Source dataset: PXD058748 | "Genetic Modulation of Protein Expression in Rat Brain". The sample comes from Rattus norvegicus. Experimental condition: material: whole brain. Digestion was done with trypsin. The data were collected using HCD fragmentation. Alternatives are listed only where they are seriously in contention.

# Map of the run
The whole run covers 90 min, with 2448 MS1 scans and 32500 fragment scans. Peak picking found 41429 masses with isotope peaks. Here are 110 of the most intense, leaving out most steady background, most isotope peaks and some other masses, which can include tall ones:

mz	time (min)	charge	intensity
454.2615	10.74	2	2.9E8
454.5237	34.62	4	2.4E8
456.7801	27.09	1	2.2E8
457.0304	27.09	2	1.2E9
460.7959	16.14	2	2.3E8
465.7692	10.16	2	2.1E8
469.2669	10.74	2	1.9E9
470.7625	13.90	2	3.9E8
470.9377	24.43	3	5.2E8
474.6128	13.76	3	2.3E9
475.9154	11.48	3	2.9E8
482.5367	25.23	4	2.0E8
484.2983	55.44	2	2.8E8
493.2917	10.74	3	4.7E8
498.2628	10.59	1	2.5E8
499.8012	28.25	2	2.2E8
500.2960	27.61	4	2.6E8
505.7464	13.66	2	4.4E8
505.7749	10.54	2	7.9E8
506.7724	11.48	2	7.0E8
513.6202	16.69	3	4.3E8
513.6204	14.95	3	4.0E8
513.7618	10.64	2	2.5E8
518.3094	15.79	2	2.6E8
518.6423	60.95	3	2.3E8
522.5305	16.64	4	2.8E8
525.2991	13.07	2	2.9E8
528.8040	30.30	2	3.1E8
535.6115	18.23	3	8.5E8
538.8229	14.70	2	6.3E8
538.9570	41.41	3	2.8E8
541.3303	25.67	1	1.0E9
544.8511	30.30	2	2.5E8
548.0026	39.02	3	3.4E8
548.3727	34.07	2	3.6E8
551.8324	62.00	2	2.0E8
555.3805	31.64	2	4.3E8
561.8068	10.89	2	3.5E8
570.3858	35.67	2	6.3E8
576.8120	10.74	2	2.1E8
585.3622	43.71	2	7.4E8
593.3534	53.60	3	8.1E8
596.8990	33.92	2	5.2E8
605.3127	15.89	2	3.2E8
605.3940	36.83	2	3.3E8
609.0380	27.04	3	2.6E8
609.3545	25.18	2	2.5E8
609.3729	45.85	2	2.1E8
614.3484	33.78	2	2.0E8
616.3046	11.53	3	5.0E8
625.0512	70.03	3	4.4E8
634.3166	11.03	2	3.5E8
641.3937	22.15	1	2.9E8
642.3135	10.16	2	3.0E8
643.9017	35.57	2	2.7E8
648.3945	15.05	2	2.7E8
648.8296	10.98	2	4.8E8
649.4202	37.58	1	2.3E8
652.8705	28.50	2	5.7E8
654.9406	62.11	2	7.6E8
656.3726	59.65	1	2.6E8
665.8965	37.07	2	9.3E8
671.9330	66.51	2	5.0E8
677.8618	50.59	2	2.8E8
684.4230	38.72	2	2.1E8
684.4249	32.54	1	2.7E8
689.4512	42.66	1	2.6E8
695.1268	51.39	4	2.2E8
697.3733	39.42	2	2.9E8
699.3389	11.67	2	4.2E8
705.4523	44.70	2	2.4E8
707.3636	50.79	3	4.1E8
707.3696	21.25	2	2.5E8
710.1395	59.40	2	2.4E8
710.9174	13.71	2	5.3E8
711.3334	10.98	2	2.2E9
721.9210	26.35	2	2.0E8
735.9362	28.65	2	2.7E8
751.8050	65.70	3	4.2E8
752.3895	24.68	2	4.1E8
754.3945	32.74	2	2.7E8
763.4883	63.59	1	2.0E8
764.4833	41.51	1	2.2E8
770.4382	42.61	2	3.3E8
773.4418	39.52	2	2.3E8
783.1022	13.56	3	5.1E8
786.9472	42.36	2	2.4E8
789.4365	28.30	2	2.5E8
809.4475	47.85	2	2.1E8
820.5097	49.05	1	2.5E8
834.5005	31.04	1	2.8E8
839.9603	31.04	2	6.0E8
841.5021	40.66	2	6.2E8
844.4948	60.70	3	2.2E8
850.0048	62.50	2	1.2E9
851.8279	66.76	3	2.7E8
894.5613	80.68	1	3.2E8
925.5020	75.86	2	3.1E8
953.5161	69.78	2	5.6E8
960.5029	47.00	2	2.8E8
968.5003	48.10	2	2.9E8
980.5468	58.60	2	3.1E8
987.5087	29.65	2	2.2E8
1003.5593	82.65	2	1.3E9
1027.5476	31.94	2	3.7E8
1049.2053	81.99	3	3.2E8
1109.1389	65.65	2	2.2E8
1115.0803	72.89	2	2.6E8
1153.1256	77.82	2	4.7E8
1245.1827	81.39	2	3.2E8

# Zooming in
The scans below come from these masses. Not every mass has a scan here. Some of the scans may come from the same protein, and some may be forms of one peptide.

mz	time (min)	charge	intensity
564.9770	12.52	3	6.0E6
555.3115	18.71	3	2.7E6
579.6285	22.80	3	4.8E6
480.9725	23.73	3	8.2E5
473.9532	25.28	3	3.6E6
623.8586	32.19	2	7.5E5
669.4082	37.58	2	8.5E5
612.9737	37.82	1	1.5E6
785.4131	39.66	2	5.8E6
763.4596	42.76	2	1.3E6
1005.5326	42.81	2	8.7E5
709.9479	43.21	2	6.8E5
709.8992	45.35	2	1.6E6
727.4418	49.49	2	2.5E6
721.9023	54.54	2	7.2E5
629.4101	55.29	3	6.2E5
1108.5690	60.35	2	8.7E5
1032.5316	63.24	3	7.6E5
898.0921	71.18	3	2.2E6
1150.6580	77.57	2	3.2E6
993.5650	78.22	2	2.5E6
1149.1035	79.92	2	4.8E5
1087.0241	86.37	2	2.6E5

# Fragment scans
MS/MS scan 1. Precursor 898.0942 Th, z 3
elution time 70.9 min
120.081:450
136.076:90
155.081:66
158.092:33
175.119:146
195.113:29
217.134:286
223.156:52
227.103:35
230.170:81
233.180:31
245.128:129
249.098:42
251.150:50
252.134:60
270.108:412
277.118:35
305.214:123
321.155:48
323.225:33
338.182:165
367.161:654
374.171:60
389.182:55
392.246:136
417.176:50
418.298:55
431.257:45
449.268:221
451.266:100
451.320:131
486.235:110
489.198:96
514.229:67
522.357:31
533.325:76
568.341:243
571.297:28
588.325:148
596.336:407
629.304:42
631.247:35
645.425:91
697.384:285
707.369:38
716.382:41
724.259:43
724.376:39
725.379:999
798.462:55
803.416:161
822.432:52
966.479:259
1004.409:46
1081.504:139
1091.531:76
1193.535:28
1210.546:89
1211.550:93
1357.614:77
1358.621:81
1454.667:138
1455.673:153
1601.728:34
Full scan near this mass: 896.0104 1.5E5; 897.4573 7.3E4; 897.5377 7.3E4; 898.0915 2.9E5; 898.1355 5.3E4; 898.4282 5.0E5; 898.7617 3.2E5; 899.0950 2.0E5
Proposed peptides:
  [TMTpro]-SGFEPPGDFPFEDYSQHIYR (firm)
Protein: Formin-binding protein 1-like (Fnbp1l, Q2HWF0)
Assigned peaks:
* 120.081 = Imm-F
* 136.076 = Imm-Y
* 155.081 = int. PG
* 158.092 = y1-NH3
* 175.119 = y1
* 195.113 = int. PP
* 217.134 = int. FP-CO
* 223.156 = int. HI-CO
* 227.103 = int. EP
* 245.128 = int. FP
* 251.150 = int. HI
* 252.134 = int. PPG
* 270.108 = int. PGD
* 277.118 = int. FE
* 305.214 = intact tag
* 321.155 = y2-NH3
* 338.182 = y2
* 367.161 = int. PPGD
* 374.171 = int. FEP
* 392.246 = b1
* 417.176 = int. PGDF
* 431.257 = b2-H2O
* 449.268 = b2
* 451.266 = y3
* 489.198 = int. PFED
* 514.229 = int. PPGDF
* 568.341 = a3
* 571.297 = y4-NH3
* 588.325 = y4
* 596.336 = b3
* 697.384 = a4
* 707.369 = b4-H2O
* 716.382 = y5
* 725.379 = b4
* 803.416 = y6
* 822.432 = b5
* 966.479 = y7
* 1081.504 = y8
* 1091.531 = b8
* 1210.546 = y9
* 1211.550 = y9 isotope
* 1357.614 = y10
* 1358.621 = y10 isotope
* 1454.667 = y11
* 1455.673 = y11 isotope
* 1601.728 = y12

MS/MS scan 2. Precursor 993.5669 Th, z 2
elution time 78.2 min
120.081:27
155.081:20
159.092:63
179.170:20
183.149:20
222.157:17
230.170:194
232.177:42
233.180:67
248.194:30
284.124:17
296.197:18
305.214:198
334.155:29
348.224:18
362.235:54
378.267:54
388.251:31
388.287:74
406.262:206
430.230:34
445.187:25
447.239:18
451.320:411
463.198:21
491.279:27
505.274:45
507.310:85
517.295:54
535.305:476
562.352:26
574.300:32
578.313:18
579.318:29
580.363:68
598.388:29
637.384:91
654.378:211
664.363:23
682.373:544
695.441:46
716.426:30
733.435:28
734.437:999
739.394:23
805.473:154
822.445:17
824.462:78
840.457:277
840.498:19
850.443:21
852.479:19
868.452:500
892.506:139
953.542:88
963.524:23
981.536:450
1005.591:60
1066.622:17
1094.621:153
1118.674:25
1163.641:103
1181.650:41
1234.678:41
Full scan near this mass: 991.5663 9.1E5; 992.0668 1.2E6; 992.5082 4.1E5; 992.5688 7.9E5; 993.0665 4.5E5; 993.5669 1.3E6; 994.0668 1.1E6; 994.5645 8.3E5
Proposed peptides:
  [TMTpro]-TEFWLISAPGEK[TMTpro] (firm)
Protein: V-type proton ATPase subunit C 1 (Atp6v1c1, Q5FVI6)
Assigned peaks:
* 120.081 = Imm-F
* 155.081 = int. PG
* 159.092 = Imm-W
* 284.124 = int. PGE
* 305.214 = intact tag
* 334.155 = int. FW
* 378.267 = a1
* 406.262 = b1
* 445.187 = int. EFW-H2O
* 447.239 = int. FWL
* 451.320 = y1
* 463.198 = int. EFW
* 507.310 = a2
* 517.295 = b2-H2O
* 535.305 = b2
* 562.352 = y2-H2O
* 580.363 = y2
* 637.384 = y3
* 654.378 = a3
* 664.363 = b3-H2O
* 682.373 = b3
* 716.426 = y4-H2O
* 734.437 = y4
* 805.473 = y5
* 840.457 = a4
* 850.443 = b4-H2O
* 868.452 = b4
* 892.506 = y6
* 953.542 = a5
* 963.524 = b5-H2O
* 981.536 = b5
* 1005.591 = y7
* 1066.622 = a6
* 1094.621 = b6
* 1118.674 = y8
* 1163.641 = b7-H2O
* 1181.650 = b7
* 1234.678 = b8-H2O

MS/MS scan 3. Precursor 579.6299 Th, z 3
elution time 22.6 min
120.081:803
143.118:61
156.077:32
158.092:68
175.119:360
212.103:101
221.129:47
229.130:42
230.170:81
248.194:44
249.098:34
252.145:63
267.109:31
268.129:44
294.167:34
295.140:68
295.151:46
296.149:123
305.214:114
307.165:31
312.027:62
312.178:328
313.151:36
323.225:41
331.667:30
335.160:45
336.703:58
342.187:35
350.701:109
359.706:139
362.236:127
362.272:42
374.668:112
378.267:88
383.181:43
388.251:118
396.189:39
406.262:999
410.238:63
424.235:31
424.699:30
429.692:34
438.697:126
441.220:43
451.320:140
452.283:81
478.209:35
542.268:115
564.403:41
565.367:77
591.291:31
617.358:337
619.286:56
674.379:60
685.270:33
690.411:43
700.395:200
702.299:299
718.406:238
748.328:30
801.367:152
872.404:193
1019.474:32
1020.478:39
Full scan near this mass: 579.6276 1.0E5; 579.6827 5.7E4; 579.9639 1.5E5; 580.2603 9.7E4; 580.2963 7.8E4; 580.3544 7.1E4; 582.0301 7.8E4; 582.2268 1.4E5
Proposed peptides:
  [TMTpro]-TPNTFAVC[Carbamidomethyl]TEHR (firm)
Protein: Kinesin-like protein KIF1A (Kif1a, F1M4A4)
Assigned peaks:
* 120.081 = Imm-F
* 158.092 = y1-NH3
* 175.119 = y1
* 212.103 = int. PN
* 249.098 = int. EH-H2O
* 267.109 = int. EH
* 294.167 = y2-H2O
* 295.140 = int. PNT-H2O
* 295.151 = y2-NH3
* 305.214 = intact tag
* 312.178 = y2
* 313.151 = int. PNT
* 378.267 = a1
* 406.262 = b1
* 441.220 = y3
* 478.209 = int. FAVC[Carbamidomethyl]
* 542.268 = y4
* 617.358 = b3
* 685.270 = y5-NH3
* 690.411 = a4
* 700.395 = b4-H2O
* 702.299 = y5
* 718.406 = b4
* 801.367 = y6
* 872.404 = y7
* 1019.474 = y8
* 1020.478 = y8 isotope

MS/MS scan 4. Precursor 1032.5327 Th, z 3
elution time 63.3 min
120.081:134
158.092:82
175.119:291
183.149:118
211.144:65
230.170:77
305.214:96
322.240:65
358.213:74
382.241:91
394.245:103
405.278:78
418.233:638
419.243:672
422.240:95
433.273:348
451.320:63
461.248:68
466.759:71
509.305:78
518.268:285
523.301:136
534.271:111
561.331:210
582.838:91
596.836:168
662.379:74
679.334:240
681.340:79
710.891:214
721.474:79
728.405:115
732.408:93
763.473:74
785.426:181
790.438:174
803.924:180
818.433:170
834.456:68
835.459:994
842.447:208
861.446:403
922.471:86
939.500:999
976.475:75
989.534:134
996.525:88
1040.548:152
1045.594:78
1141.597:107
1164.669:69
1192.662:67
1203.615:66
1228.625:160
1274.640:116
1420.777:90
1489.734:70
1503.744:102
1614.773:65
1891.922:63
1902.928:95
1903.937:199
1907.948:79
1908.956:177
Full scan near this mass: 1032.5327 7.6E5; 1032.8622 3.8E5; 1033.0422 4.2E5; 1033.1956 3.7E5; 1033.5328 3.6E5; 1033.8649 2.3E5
Proposed peptides:
  [TMTpro]-RTGTDPIFIDADFNSTTPGGPIGGQTR (firm)
Protein: Surfeit locus protein 1 (Surf1, Q9QXU2)
Assigned peaks:
* 120.081 = Imm-F
* 158.092 = y1-NH3
* 175.119 = y1
* 183.149 = int. PI-CO
* 211.144 = int. PI
* 305.214 = intact tag
* 358.213 = int. PIF
* 418.233 = b5++
* 422.240 = int. PGGPI
* 461.248 = y4
* 466.759 = b6++
* 518.268 = y5
* 523.301 = b7++
* 596.836 = b8++
* 710.891 = b10++
* 728.405 = y7
* 785.426 = y8
* 803.924 = b12++
* 818.433 = b5-NH3
* 835.459 = b5
* 842.447 = y9
* 922.471 = y10-NH3
* 939.500 = y10
* 1040.548 = y11
* 1045.594 = b7
* 1141.597 = y12
* 1164.669 = a8
* 1192.662 = b8
* 1228.625 = y13
* 1420.777 = b10
* 1489.734 = y15

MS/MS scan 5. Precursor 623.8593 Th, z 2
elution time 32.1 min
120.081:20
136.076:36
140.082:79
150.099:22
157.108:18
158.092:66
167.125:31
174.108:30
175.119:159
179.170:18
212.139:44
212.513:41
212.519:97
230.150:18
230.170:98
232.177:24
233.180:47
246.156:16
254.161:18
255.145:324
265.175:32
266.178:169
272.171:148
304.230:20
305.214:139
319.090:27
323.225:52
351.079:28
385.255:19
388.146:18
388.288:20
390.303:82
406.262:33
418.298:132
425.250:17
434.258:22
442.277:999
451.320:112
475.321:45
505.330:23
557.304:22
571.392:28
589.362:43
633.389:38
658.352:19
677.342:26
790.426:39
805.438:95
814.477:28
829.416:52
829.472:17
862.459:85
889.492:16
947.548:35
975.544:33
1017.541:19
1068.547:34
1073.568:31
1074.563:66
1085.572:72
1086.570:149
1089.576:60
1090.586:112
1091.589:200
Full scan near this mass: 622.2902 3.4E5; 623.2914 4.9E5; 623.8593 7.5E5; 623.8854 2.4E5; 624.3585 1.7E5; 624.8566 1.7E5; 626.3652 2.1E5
Proposed peptides:
  [TMTpro]-LGNTDGLPR (firm)
Protein: Alpha-mannosidase 2C1 (Man2c1, F1LPQ3)
Assigned peaks:
* 157.108 = y1-H2O
* 158.092 = y1-NH3
* 175.119 = y1
* 254.161 = y2-H2O
* 255.145 = y2-NH3
* 272.171 = y2
* 305.214 = intact tag
* 385.255 = y3
* 388.146 = int. GNTD
* 390.303 = a1
* 418.298 = b1
* 425.250 = y4-NH3
* 442.277 = y4
* 475.321 = b2
* 557.304 = y5
* 589.362 = b3
* 658.352 = y6
* 805.438 = b5
* 829.416 = y8
* 862.459 = b6
* 947.548 = a7
* 975.544 = b7

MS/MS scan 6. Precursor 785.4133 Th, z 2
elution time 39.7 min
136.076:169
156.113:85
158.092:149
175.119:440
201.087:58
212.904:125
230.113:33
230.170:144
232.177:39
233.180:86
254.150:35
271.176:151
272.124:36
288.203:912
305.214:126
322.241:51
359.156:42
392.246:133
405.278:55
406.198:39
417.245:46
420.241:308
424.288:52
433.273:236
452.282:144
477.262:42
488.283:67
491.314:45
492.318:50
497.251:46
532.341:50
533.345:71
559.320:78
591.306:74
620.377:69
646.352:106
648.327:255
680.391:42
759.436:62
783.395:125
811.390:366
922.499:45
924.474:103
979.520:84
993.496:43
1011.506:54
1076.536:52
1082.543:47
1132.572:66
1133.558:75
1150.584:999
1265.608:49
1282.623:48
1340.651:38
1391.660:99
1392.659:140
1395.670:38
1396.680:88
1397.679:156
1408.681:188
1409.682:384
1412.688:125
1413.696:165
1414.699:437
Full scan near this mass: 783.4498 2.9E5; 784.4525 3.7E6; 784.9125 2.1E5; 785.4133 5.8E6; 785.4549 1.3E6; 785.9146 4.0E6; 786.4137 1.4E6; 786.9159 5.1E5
Proposed peptides:
  [TMTpro]-DGNGYISAAELR (firm)
Protein: Calmodulin-1 (Calm1, P0DP29)
Assigned peaks:
* 136.076 = Imm-Y
* 158.092 = y1-NH3
* 175.119 = y1
* 201.087 = int. AE
* 230.113 = int. SAA
* 271.176 = y2-NH3
* 272.124 = int. AAE
* 288.203 = y2
* 305.214 = intact tag
* 359.156 = int. SAAE
* 392.246 = a1
* 417.245 = y3
* 420.241 = b1
* 477.262 = b2
* 488.283 = y4
* 559.320 = y5
* 591.306 = b3
* 646.352 = y6
* 648.327 = b4
* 759.436 = y7
* 783.395 = a5
* 811.390 = b5
* 922.499 = y8
* 924.474 = b6
* 979.520 = y9
* 993.496 = b7-H2O
* 1011.506 = b7
* 1076.536 = y10-NH3
* 1082.543 = b8
* 1132.572 = y11-H2O
* 1133.558 = y11-NH3
* 1150.584 = y11
* 1282.623 = b10

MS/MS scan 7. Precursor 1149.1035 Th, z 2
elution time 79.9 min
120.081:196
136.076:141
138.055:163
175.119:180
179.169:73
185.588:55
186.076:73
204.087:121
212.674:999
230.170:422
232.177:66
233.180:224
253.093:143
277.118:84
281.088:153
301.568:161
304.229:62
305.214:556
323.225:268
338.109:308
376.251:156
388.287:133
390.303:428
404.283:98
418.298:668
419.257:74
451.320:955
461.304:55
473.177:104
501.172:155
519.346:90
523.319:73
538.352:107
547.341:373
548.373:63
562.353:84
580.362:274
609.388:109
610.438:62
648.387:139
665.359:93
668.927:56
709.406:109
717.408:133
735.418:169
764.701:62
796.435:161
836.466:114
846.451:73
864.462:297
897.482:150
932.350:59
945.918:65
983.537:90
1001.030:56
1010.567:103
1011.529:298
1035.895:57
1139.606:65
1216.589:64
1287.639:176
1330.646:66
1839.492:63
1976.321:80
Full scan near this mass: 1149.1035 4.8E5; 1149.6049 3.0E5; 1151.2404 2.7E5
Proposed peptides:
  [TMTpro]-LETSEFFELTSEEK[TMTpro] (firm)
Protein: Tyrosine-protein kinase BAZ1B (Baz1b, A6J0E2)
Assigned peaks:
* 120.081 = Imm-F
* 277.118 = int. EF
* 305.214 = intact tag
* 390.303 = a1
* 418.298 = b1
* 451.320 = y1
* 519.346 = a2
* 547.341 = b2
* 562.353 = y2-H2O
* 580.362 = y2
* 648.387 = b3
* 709.406 = y3
* 717.408 = b4-H2O
* 735.418 = b4
* 796.435 = y4
* 836.466 = a5
* 846.451 = b5-H2O
* 864.462 = b5
* 897.482 = y5
* 983.537 = a6
* 1010.567 = y6
* 1011.529 = b6
* 1139.606 = y7
* 1287.639 = b8

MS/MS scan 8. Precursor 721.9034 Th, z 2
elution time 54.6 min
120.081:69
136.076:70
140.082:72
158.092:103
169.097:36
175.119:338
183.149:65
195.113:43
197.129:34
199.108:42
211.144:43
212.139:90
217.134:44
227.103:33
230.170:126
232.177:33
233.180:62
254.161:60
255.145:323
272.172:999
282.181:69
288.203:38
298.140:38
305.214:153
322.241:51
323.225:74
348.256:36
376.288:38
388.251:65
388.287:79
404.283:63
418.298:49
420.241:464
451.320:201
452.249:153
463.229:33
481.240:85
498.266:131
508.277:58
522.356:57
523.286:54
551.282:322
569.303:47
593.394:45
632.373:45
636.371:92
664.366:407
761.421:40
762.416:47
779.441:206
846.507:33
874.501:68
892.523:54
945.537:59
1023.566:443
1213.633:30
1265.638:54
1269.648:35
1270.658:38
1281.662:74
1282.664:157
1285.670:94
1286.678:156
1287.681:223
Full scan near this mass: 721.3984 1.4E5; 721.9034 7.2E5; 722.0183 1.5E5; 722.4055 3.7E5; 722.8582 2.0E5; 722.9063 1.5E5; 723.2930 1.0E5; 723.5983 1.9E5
Proposed peptides:
  [TMTpro]-DMLPIAPEPR (firm)
Protein: Phosphatidylinositol-3,5-bisphosphate 3-phosphatase MTMR3 (Mtmr3, Q5PQT2)
Assigned peaks:
* 158.092 = y1-NH3
* 169.097 = int. AP
* 175.119 = y1
* 183.149 = int. LP-CO
* 199.108 = int. PE-CO
* 211.144 = int. LP
* 227.103 = int. PE
* 254.161 = y2-H2O
* 255.145 = y2-NH3
* 272.172 = y2
* 282.181 = int. PIA
* 298.140 = int. APE
* 305.214 = intact tag
* 420.241 = b1
* 481.240 = y4-NH3
* 498.266 = y4
* 508.277 = int. PIAPE
* 523.286 = a2
* 551.282 = b2
* 569.303 = y5
* 636.371 = a3
* 664.366 = b3
* 761.421 = b4
* 762.416 = y7-NH3
* 779.441 = y7
* 846.507 = a5
* 874.501 = b5
* 892.523 = y8
* 945.537 = b6
* 1023.566 = y9

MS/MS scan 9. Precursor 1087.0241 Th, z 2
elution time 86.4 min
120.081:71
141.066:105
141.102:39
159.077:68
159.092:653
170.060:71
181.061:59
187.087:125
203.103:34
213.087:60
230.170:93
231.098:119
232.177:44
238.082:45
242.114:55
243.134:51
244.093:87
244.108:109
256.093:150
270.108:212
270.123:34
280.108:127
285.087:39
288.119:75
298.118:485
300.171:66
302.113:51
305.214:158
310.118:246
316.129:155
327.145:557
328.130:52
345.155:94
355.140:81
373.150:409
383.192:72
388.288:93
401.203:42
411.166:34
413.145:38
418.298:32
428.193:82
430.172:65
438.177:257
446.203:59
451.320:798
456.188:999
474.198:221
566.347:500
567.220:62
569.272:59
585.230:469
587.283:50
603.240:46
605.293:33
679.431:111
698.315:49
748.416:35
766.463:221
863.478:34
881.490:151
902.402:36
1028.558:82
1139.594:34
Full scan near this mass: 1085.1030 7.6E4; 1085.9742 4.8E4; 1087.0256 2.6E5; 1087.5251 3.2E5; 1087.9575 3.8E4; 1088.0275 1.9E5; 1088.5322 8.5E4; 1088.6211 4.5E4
Proposed peptides:
  [Acetyl]-SWGTELWDQFDSLDK[TMTpro] (firm)
Protein: Formin-binding protein 1-like (Fnbp1l, Q2HWF0)
Assigned peaks:
* 120.081 = Imm-F
* 141.066 = int. GT-H2O
* 159.077 = int. GT
* 159.092 = Imm-W
* 203.103 = int. TE-CO
* 213.087 = int. TE-H2O
* 231.098 = int. TE
* 243.134 = int. EL
* 244.093 = int. DQ
* 244.108 = int. WG
* 270.108 = int. GTE-H2O
* 288.119 = int. GTE
* 298.118 = b2-H2O
* 300.171 = int. LW
* 302.113 = int. WD
* 305.214 = intact tag
* 316.129 = b2
* 345.155 = a3
* 355.140 = b3-H2O
* 373.150 = b3
* 401.203 = int. GTEL
* 430.172 = int. WDQ
* 446.203 = a4
* 451.320 = y1
* 456.188 = b4-H2O
* 474.198 = b4
* 566.347 = y2
* 585.230 = b5-H2O
* 603.240 = b5
* 679.431 = y3
* 698.315 = b6-H2O
* 766.463 = y4
* 863.478 = y5-H2O
* 881.490 = y5
* 902.402 = b7
* 1028.558 = y6
* 1139.594 = y7-NH3

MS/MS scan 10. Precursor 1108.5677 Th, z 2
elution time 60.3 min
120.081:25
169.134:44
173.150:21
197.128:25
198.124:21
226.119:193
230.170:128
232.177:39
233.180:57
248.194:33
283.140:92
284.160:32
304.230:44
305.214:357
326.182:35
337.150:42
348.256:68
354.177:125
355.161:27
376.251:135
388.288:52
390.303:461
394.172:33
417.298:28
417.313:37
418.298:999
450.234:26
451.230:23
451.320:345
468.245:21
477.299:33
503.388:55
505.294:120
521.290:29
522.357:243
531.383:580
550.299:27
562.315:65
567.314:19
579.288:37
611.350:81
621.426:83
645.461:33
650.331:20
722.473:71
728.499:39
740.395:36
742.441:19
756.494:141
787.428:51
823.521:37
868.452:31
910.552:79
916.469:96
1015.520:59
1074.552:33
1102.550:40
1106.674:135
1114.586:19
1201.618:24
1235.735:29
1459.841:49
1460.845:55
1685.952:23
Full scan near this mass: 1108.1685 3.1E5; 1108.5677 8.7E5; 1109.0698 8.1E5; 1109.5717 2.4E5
Proposed peptides:
  [TMTpro]-AEGPQEWVFQEC[Carbamidomethyl]K[TMTpro] (firm)
Protein: Insulin-degrading enzyme (Ide, P35559)
Assigned peaks:
* 120.081 = Imm-F
* 283.140 = int. GPQ
* 305.214 = intact tag
* 337.150 = int. PQE-H2O
* 348.256 = a1
* 355.161 = int. PQE
* 376.251 = b1
* 451.320 = y1
* 477.299 = a2
* 505.294 = b2
* 562.315 = b3
* 611.350 = y2
* 740.395 = y3
* 787.428 = b5
* 868.452 = y4
* 916.469 = b6
* 1015.520 = y5
* 1074.552 = a7
* 1102.550 = b7
* 1114.586 = y6
* 1201.618 = b8
Likely co-fragmented peptide: [TMTpro]-ILPQPQGAPVSTTVAK[TMTpro] (2+, m/z 1108.17): y2 522.357, b2 531.383, y3 621.426, y4 722.473, b4 756.494, y5 823.521, y6 910.552, y8 1106.674, y12 1459.841

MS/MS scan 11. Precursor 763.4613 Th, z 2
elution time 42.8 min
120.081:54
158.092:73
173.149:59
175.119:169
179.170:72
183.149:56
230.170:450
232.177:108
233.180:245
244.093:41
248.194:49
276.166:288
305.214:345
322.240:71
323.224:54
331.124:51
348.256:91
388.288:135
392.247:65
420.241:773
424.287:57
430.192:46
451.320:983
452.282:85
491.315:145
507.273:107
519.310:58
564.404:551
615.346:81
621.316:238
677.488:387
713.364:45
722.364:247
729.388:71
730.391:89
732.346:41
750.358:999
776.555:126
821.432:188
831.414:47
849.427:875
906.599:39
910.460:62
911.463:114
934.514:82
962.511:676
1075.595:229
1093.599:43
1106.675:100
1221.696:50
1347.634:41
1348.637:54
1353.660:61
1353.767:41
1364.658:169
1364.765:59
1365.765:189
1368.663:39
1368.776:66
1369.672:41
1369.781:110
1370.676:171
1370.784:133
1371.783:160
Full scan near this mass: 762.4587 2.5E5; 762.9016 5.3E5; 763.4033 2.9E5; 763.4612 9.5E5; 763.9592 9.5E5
Proposed peptides:
  [TMTpro]-DSNEVLLK[TMTpro] (firm)
Protein: Mono-ADP ribosylhydrolase 2 (Macrod2, A0A8I5ZYG2)
Assigned peaks:
* 244.093 = int. NE
* 305.214 = intact tag
* 331.124 = int. SNE
* 392.247 = a1
* 420.241 = b1
* 430.192 = int. SNEV
* 451.320 = y1
* 507.273 = b2
* 564.404 = y2
* 621.316 = b3
* 677.488 = y3
* 722.364 = a4
* 732.346 = b4-H2O
* 750.358 = b4
* 776.555 = y4
* 821.432 = a5
* 831.414 = b5-H2O
* 849.427 = b5
* 934.514 = a6
* 962.511 = b6
* 1075.595 = b7
* 1106.675 = y7

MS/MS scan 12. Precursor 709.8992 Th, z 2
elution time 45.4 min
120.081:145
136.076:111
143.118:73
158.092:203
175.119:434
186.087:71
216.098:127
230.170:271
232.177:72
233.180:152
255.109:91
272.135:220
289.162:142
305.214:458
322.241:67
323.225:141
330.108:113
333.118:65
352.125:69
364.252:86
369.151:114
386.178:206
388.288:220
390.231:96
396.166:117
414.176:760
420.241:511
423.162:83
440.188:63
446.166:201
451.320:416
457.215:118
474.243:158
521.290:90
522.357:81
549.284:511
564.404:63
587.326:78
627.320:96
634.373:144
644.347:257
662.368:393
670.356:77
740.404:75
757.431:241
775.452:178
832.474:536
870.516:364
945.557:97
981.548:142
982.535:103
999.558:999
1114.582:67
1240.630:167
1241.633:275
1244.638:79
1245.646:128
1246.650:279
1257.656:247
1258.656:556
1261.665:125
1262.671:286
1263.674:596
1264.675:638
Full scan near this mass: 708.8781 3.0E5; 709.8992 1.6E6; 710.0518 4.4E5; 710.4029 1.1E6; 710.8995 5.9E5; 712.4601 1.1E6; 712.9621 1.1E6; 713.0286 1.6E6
Proposed peptides:
  [TMTpro]-DEILGIANNR (firm)
Protein: FERM domain containing kindlin 3 (Fermt3, B2GVB9)
Assigned peaks:
* 158.092 = y1-NH3
* 175.119 = y1
* 186.087 = int. AN
* 272.135 = y2-NH3
* 289.162 = y2
* 305.214 = intact tag
* 386.178 = y3-NH3
* 420.241 = b1
* 457.215 = y4-NH3
* 474.243 = y4
* 521.290 = a2
* 549.284 = b2
* 587.326 = y5
* 627.320 = y6-NH3
* 634.373 = a3
* 644.347 = y6
* 662.368 = b3
* 740.404 = y7-NH3
* 757.431 = y7
* 775.452 = b4
* 832.474 = b5
* 870.516 = y8
* 945.557 = b6
* 981.548 = y9-H2O
* 982.535 = y9-NH3
* 999.558 = y9

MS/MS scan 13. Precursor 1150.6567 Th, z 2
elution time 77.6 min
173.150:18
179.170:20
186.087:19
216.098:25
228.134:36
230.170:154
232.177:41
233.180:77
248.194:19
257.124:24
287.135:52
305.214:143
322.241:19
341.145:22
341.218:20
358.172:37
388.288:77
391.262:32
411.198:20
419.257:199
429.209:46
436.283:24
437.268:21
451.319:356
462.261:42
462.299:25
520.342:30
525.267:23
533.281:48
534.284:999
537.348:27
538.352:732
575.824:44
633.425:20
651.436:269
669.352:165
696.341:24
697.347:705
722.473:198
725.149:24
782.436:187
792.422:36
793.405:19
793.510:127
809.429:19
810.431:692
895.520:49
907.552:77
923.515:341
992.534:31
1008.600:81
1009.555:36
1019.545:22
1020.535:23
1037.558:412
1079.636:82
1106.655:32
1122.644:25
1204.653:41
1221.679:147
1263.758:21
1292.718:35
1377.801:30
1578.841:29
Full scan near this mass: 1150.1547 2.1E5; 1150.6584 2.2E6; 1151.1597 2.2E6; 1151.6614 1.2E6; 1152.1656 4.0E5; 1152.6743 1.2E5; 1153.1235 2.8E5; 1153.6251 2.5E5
Proposed peptides:
  [TMTpro]-NDYLLNLAATNAAISK[TMTpro] (firm)
Protein: SLIT-ROBO Rho GTPase activating protein 3 (Srgap3, A0A8I6GHT9)
Assigned peaks:
* 186.087 = int. NA
* 216.098 = int. TN
* 228.134 = int. LN
* 257.124 = int. NAA
* 287.135 = int. ATN
* 305.214 = intact tag
* 341.218 = int. LLN
* 358.172 = int. AATN
* 391.262 = a1
* 419.257 = b1
* 451.319 = y1
* 520.342 = y2-H2O
* 534.284 = b2
* 538.352 = y2
* 633.425 = y3-H2O
* 651.436 = y3
* 669.352 = a3
* 697.347 = b3
* 722.473 = y4
* 782.436 = a4
* 792.422 = b4-H2O
* 793.405 = b4-NH3
* 793.510 = y5
* 810.431 = b4
* 895.520 = a5
* 907.552 = y6
* 923.515 = b5
* 1008.600 = y7
* 1019.545 = b6-H2O
* 1020.535 = b6-NH3
* 1037.558 = b6
* 1079.636 = y8
* 1204.653 = b8-NH3
* 1221.679 = b8
* 1263.758 = y10
* 1292.718 = b9
* 1377.801 = y11
* 1578.841 = b12

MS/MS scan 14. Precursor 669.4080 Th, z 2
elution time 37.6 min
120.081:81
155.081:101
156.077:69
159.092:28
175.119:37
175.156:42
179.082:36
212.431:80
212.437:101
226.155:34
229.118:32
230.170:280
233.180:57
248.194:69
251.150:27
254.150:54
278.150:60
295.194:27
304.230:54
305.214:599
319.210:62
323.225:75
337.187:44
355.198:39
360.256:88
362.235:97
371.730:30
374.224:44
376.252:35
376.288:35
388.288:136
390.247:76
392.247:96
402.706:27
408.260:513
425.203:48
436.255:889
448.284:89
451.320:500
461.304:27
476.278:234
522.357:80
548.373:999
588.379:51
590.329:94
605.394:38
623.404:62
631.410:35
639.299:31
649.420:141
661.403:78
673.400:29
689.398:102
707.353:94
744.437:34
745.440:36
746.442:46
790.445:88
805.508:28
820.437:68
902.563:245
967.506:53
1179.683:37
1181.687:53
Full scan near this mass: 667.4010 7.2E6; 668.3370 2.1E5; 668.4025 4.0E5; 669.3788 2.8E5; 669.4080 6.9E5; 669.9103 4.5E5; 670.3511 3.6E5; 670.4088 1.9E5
Proposed peptides:
  [TMTpro]-MPGVTPK[TMTpro] (firm)
Protein: Peptidylglycine alpha-amidating monooxygenase (Pam, P14925)
Assigned peaks:
* 155.081 = int. PG
* 254.150 = int. PGV
* 305.214 = intact tag
* 355.198 = int. PGVT
* 408.260 = a1
* 436.255 = b1
* 451.320 = y1
* 548.373 = y2
* 590.329 = b3
* 631.410 = y3-H2O
* 649.420 = y3
* 661.403 = a4
* 689.398 = b4
* 790.445 = b5
* 805.508 = y5
* 902.563 = y6

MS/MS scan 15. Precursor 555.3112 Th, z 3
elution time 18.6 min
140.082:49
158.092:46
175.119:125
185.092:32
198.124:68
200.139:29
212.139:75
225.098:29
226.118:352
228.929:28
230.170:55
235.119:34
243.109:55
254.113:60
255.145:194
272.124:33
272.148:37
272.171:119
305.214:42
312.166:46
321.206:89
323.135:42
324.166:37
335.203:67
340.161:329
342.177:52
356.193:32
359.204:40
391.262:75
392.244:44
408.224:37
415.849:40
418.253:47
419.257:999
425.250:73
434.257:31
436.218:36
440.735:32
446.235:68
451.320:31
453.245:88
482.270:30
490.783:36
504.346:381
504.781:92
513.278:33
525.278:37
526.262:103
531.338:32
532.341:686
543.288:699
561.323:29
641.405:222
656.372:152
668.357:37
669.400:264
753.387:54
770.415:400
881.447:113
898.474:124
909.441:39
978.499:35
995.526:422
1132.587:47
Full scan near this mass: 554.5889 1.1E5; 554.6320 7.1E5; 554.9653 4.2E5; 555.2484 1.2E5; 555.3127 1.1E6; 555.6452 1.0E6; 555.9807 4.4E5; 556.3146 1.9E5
Proposed peptides:
  [TMTpro]-NIHPQNLPSSPR (firm)
Protein: Pre-B-cell leukemia transcription factor-interacting protein 1 (Pbxip1, A2VD12)
Assigned peaks:
* 158.092 = y1-NH3
* 175.119 = y1
* 185.092 = int. PS
* 198.124 = int. PQ-CO
* 226.118 = int. PQ
* 235.119 = int. HP
* 243.109 = int. QN
* 254.113 = int. PSS-H2O
* 255.145 = y2-NH3
* 272.124 = int. PSS
* 272.148 = y5++
* 272.171 = y2
* 305.214 = intact tag
* 335.203 = b3++
* 340.161 = int. PQN
* 342.177 = y3-NH3
* 356.193 = int. QNL
* 359.204 = y3
* 391.262 = a1
* 419.257 = b1
* 440.735 = y8-H2O++
* 446.235 = y4
* 453.245 = int. PQNL
* 504.346 = a2
* 504.781 = b6++
* 525.278 = y5-H2O
* 526.262 = y5-NH3
* 532.341 = b2
* 543.288 = y5
* 561.323 = b7++
* 641.405 = a3
* 656.372 = y6
* 669.400 = b3
* 753.387 = y7-NH3
* 770.415 = y7
* 881.447 = y8-NH3
* 898.474 = y8
* 978.499 = y9-NH3
* 995.526 = y9
* 1132.587 = y10

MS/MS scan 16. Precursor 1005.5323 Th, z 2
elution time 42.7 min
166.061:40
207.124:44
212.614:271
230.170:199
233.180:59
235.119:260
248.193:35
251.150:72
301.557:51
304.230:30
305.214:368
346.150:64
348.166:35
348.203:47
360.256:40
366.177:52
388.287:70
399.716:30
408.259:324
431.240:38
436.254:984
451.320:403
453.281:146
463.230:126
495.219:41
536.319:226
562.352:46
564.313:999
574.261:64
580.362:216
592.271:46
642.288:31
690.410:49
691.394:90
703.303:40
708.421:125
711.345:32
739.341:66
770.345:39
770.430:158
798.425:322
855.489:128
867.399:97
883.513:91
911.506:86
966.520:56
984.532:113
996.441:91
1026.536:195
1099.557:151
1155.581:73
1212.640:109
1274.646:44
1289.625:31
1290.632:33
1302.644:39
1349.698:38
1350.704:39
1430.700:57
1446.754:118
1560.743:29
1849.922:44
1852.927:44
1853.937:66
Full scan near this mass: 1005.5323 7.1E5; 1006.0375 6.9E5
Proposed peptides:
  [TMTpro]-MQPHLDEFQEK[TMTpro] (firm)
Protein: Apolipoprotein A-I (Apoa1, P04639)
Assigned peaks:
* 207.124 = int. PH-CO
* 235.119 = int. PH
* 251.150 = int. HL
* 305.214 = intact tag
* 348.203 = int. PHL
* 366.177 = int. HLD
* 408.259 = a1
* 436.254 = b1
* 451.320 = y1
* 463.230 = int. PHLD
* 495.219 = int. HLDE
* 536.319 = a2
* 562.352 = y2-H2O
* 564.313 = b2
* 580.362 = y2
* 592.271 = int. PHLDE
* 690.410 = y3-H2O
* 691.394 = y3-NH3
* 708.421 = y3
* 739.341 = int. PHLDEF
* 770.430 = a4
* 798.425 = b4
* 855.489 = y4
* 883.513 = a5
* 911.506 = b5
* 966.520 = y5-H2O
* 984.532 = y5
* 1026.536 = b6
* 1099.557 = y6
* 1155.581 = b7
* 1212.640 = y7
* 1274.646 = a8
* 1302.644 = b8
* 1349.698 = y8
* 1350.704 = y8 isotope
* 1430.700 = b9
* 1446.754 = y9

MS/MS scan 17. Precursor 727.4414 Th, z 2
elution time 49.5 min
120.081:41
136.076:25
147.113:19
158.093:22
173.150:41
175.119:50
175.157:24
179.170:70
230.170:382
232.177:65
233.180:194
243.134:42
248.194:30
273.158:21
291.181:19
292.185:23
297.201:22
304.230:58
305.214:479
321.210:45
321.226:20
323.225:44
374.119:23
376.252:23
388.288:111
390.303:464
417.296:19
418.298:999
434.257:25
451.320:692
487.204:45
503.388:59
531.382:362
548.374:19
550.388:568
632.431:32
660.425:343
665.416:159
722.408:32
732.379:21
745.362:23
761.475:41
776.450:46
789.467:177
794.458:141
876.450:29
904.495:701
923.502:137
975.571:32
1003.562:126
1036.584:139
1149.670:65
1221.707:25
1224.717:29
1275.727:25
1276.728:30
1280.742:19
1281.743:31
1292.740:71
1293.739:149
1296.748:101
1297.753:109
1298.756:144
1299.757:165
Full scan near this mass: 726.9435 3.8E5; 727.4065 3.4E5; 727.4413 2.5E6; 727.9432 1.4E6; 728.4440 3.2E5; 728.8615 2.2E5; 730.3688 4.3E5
Proposed peptides:
  [TMTpro]-LLEEDVK[TMTpro] (firm)
Protein: Nucleoprotein TPR (Tpr, F1MA98) (or a close relative)
Assigned peaks:
* 243.134 = int. LE
* 305.214 = intact tag
* 374.119 = int. EED
* 390.303 = a1
* 418.298 = b1
* 451.320 = y1
* 487.204 = int. LEED
* 503.388 = a2
* 531.382 = b2
* 550.388 = y2
* 632.431 = a3
* 660.425 = b3
* 665.416 = y3
* 761.475 = a4
* 776.450 = y4-H2O
* 789.467 = b4
* 794.458 = y4
* 904.495 = b5
* 923.502 = y5
* 975.571 = a6
* 1003.562 = b6
* 1036.584 = y6

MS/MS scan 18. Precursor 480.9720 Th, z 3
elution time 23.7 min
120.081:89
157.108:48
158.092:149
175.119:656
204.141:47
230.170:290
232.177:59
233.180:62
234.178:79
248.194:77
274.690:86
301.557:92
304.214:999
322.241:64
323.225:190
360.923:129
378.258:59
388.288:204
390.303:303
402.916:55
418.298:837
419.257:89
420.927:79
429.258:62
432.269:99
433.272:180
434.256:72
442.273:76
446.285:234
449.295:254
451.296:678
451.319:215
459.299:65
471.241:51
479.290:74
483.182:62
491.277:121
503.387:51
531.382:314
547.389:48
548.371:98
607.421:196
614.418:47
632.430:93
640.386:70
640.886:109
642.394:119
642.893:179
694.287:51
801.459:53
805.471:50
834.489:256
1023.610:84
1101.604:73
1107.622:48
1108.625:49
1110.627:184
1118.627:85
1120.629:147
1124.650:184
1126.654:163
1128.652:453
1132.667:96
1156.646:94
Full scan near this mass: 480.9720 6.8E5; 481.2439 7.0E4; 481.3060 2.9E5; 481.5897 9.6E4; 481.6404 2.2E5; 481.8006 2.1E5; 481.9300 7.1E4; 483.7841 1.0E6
Proposed peptides:
  [TMTpro]-LITSDK[TMTpro]R (good)
Protein: Succinate--CoA ligase [ADP-forming] subunit beta, mitochondrial (Sucla2, A0A8I6A1U8)
Assigned peaks:
* 157.108 = y1-H2O
* 158.092 = y1-NH3
* 175.119 = y1
* 304.214 = y2++
* 390.303 = a1
* 418.298 = b1
* 503.387 = a2
* 531.382 = b2
* 607.421 = y2
* 614.418 = b3-H2O
* 632.430 = b3
* 834.489 = b5
* 1023.610 = y6

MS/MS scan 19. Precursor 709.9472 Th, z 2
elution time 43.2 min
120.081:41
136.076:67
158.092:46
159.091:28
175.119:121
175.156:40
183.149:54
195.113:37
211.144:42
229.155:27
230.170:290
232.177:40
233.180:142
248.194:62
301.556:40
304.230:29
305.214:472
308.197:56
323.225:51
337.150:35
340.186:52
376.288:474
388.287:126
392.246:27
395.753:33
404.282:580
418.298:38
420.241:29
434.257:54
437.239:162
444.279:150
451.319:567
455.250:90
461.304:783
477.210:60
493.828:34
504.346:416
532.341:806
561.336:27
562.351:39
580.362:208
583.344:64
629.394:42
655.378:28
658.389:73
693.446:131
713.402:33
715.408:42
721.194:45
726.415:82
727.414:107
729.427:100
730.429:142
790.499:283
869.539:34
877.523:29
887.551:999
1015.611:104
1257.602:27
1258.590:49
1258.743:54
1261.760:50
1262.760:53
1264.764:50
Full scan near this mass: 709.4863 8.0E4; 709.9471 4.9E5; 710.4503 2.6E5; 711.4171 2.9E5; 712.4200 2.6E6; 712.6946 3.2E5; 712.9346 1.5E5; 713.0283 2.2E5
Proposed peptides:
  [TMTpro]-VGAPPLEK[TMTpro] (firm)
Protein: Trifunctional enzyme subunit beta, mitochondrial (Hadhb, Q60587)
Assigned peaks:
* 183.149 = int. PL-CO
* 195.113 = int. PP
* 211.144 = int. PL
* 305.214 = intact tag
* 308.197 = int. PPL
* 340.186 = int. PLE
* 376.288 = a1
* 395.753 = y4++
* 404.282 = b1
* 437.239 = int. PPLE
* 444.279 = y5++
* 451.319 = y1
* 461.304 = b2
* 504.346 = a3
* 532.341 = b3
* 562.351 = y2-H2O
* 580.362 = y2
* 629.394 = b4
* 693.446 = y3
* 790.499 = y4
* 869.539 = y5-H2O
* 887.551 = y5
* 1015.611 = y7

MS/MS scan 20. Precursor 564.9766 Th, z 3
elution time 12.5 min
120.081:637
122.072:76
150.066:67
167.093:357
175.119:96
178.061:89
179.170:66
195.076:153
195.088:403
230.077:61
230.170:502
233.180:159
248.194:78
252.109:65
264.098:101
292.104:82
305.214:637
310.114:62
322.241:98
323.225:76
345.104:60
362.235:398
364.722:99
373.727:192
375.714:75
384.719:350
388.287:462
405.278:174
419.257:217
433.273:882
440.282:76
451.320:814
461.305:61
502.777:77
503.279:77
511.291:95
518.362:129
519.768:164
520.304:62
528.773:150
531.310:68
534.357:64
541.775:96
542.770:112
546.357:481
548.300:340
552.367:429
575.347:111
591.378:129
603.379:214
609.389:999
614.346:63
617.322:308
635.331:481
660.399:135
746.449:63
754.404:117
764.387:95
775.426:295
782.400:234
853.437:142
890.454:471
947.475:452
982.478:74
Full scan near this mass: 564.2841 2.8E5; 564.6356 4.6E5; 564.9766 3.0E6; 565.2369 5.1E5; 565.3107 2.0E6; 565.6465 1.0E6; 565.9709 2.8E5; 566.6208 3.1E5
Proposed peptides:
  [TMTpro]-GALGGDDGHGTK[TMTpro] (firm)
Protein: Pre-B-cell leukemia transcription factor-interacting protein 1 (Pbxip1, A2VD12)
Assigned peaks:
* 167.093 = int. GH-CO
* 195.088 = int. GH
* 230.077 = int. GGD
* 252.109 = int. GHG
* 305.214 = intact tag
* 310.114 = int. DGH
* 345.104 = int. GGDD
* 362.235 = b1
* 364.722 = y4-H2O++
* 373.727 = y4++
* 405.278 = a2
* 433.273 = b2
* 451.320 = y1
* 518.362 = a3
* 534.357 = y2-H2O
* 542.770 = b9++
* 546.357 = b3
* 552.367 = y2
* 591.378 = y3-H2O
* 603.379 = b4
* 609.389 = y3
* 660.399 = b5
* 746.449 = y4
* 775.426 = b6
* 890.454 = b7
* 947.475 = b8

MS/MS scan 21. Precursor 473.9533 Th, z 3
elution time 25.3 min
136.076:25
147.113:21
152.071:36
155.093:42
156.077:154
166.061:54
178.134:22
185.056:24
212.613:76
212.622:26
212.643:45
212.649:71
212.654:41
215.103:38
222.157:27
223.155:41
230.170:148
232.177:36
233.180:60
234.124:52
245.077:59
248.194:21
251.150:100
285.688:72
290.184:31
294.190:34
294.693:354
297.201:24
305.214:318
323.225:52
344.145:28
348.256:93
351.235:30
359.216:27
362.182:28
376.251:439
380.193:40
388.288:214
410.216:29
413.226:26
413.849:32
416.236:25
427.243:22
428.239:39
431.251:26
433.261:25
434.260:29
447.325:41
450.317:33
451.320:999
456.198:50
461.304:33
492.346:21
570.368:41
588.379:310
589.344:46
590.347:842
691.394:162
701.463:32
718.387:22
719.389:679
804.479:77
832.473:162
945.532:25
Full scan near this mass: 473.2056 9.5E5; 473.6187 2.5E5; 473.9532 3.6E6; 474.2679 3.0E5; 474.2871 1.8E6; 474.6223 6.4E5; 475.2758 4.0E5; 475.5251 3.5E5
Proposed peptides:
  [TMTpro]-AVDELHK[TMTpro] (firm)
Protein: Nucleoprotein TPR (Tpr, F1MA98)
Assigned peaks:
* 215.103 = int. VD
* 223.155 = int. LH-CO
* 245.077 = int. DE
* 251.150 = int. LH
* 294.693 = y2++
* 305.214 = intact tag
* 344.145 = int. VDE
* 348.256 = a1
* 351.235 = y3++
* 362.182 = int. ELH-H2O
* 376.251 = b1
* 380.193 = int. ELH
* 447.325 = a2
* 451.320 = y1
* 570.368 = y2-H2O
* 588.379 = y2
* 590.347 = b3
* 691.394 = a4
* 701.463 = y3
* 719.389 = b4
* 804.479 = a5
* 832.473 = b5
* 945.532 = y5

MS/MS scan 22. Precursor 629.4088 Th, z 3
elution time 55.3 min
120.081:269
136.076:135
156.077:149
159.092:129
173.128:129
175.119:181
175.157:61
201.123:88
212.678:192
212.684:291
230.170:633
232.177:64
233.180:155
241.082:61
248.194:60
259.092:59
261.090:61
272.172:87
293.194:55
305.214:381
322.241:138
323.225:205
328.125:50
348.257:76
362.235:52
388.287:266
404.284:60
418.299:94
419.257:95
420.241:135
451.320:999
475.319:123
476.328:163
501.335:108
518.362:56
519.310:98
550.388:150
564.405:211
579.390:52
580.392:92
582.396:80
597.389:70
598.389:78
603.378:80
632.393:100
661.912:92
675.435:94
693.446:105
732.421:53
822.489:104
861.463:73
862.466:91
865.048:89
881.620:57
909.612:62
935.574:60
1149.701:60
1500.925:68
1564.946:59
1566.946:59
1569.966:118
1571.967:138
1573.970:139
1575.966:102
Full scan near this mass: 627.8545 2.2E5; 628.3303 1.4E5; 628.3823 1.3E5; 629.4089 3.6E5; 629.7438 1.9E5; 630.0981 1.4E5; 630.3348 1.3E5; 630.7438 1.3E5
Proposed peptides:
  [TMTpro]-K[TMTpro]LTIEELK[TMTpro] (firm)
Protein: Organic anion transporter 3 (Slc22a8, Q9R1U7)
Assigned peaks:
* 305.214 = intact tag
* 451.320 = y1
* 476.328 = b3++
* 564.405 = y2
* 597.389 = b5++
* 661.912 = b6++
* 675.435 = y3-H2O
* 693.446 = y3
* 822.489 = y4
* 935.574 = y5
* 1149.701 = y7

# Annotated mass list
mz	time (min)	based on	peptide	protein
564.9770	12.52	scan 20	[TMTpro]-GALGGDDGHGTK[TMTpro]	Pbxip1
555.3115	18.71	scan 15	[TMTpro]-NIHPQNLPSSPR	Pbxip1
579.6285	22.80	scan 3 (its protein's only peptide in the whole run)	[TMTpro]-TPNTFAVC[Carbamidomethyl]TEHR	Kif1a (rests on one peptide)
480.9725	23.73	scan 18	[TMTpro]-LITSDK[TMTpro]R	Sucla2
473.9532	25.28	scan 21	[TMTpro]-AVDELHK[TMTpro]	Tpr
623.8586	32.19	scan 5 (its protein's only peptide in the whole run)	[TMTpro]-LGNTDGLPR	Man2c1 (rests on one peptide)
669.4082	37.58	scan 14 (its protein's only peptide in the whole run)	[TMTpro]-MPGVTPK[TMTpro]	Pam (rests on one peptide)
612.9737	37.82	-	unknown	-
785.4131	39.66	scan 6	[TMTpro]-DGNGYISAAELR	Calm1
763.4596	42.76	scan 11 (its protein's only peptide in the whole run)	[TMTpro]-DSNEVLLK[TMTpro]	Macrod2 (rests on one peptide)
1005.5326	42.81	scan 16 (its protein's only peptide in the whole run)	[TMTpro]-MQPHLDEFQEK[TMTpro]	Apoa1 (rests on one peptide)
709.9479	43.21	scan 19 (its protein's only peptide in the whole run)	[TMTpro]-VGAPPLEK[TMTpro]	Hadhb (rests on one peptide)
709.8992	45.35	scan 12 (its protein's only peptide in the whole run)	[TMTpro]-DEILGIANNR	Fermt3 (rests on one peptide)
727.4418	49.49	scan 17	[TMTpro]-LLEEDVK[TMTpro]	Tpr (or a close relative)
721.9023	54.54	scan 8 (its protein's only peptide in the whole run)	[TMTpro]-DMLPIAPEPR	Mtmr3 (rests on one peptide)
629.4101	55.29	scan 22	[TMTpro]-K[TMTpro]LTIEELK[TMTpro]	Slc22a8
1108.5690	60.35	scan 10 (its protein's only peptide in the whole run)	[TMTpro]-AEGPQEWVFQEC[Carbamidomethyl]K[TMTpro]	Ide (rests on one peptide)
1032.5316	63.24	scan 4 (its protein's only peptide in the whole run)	[TMTpro]-RTGTDPIFIDADFNSTTPGGPIGGQTR	Surf1 (rests on one peptide)
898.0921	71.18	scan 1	[TMTpro]-SGFEPPGDFPFEDYSQHIYR	Fnbp1l
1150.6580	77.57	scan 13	[TMTpro]-NDYLLNLAATNAAISK[TMTpro]	Srgap3
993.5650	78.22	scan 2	[TMTpro]-TEFWLISAPGEK[TMTpro]	Atp6v1c1
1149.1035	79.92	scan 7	[TMTpro]-LETSEFFELTSEEK[TMTpro]	Baz1b
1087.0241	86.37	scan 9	[Acetyl]-SWGTELWDQFDSLDK[TMTpro]	Fnbp1l

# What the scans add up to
- Scans 1 and 9: 2 peptides of Formin-binding protein 1-like (Fnbp1l, Q2HWF0). These scans cover residues 2-16 and 273-292 of its 605 residues.
- Scans 15 and 20: 2 peptides of Pre-B-cell leukemia transcription factor-interacting protein 1 (Pbxip1, A2VD12). These scans cover residues 83-94 and 124-135 of its 722 residues.
- Scans 17 and 21: 2 peptides of Nucleoprotein TPR (Tpr, F1MA98). These scans cover residues 306-312 and 1327-1333 of its 2360 residues. 1 of the peptides could also come from a close relative.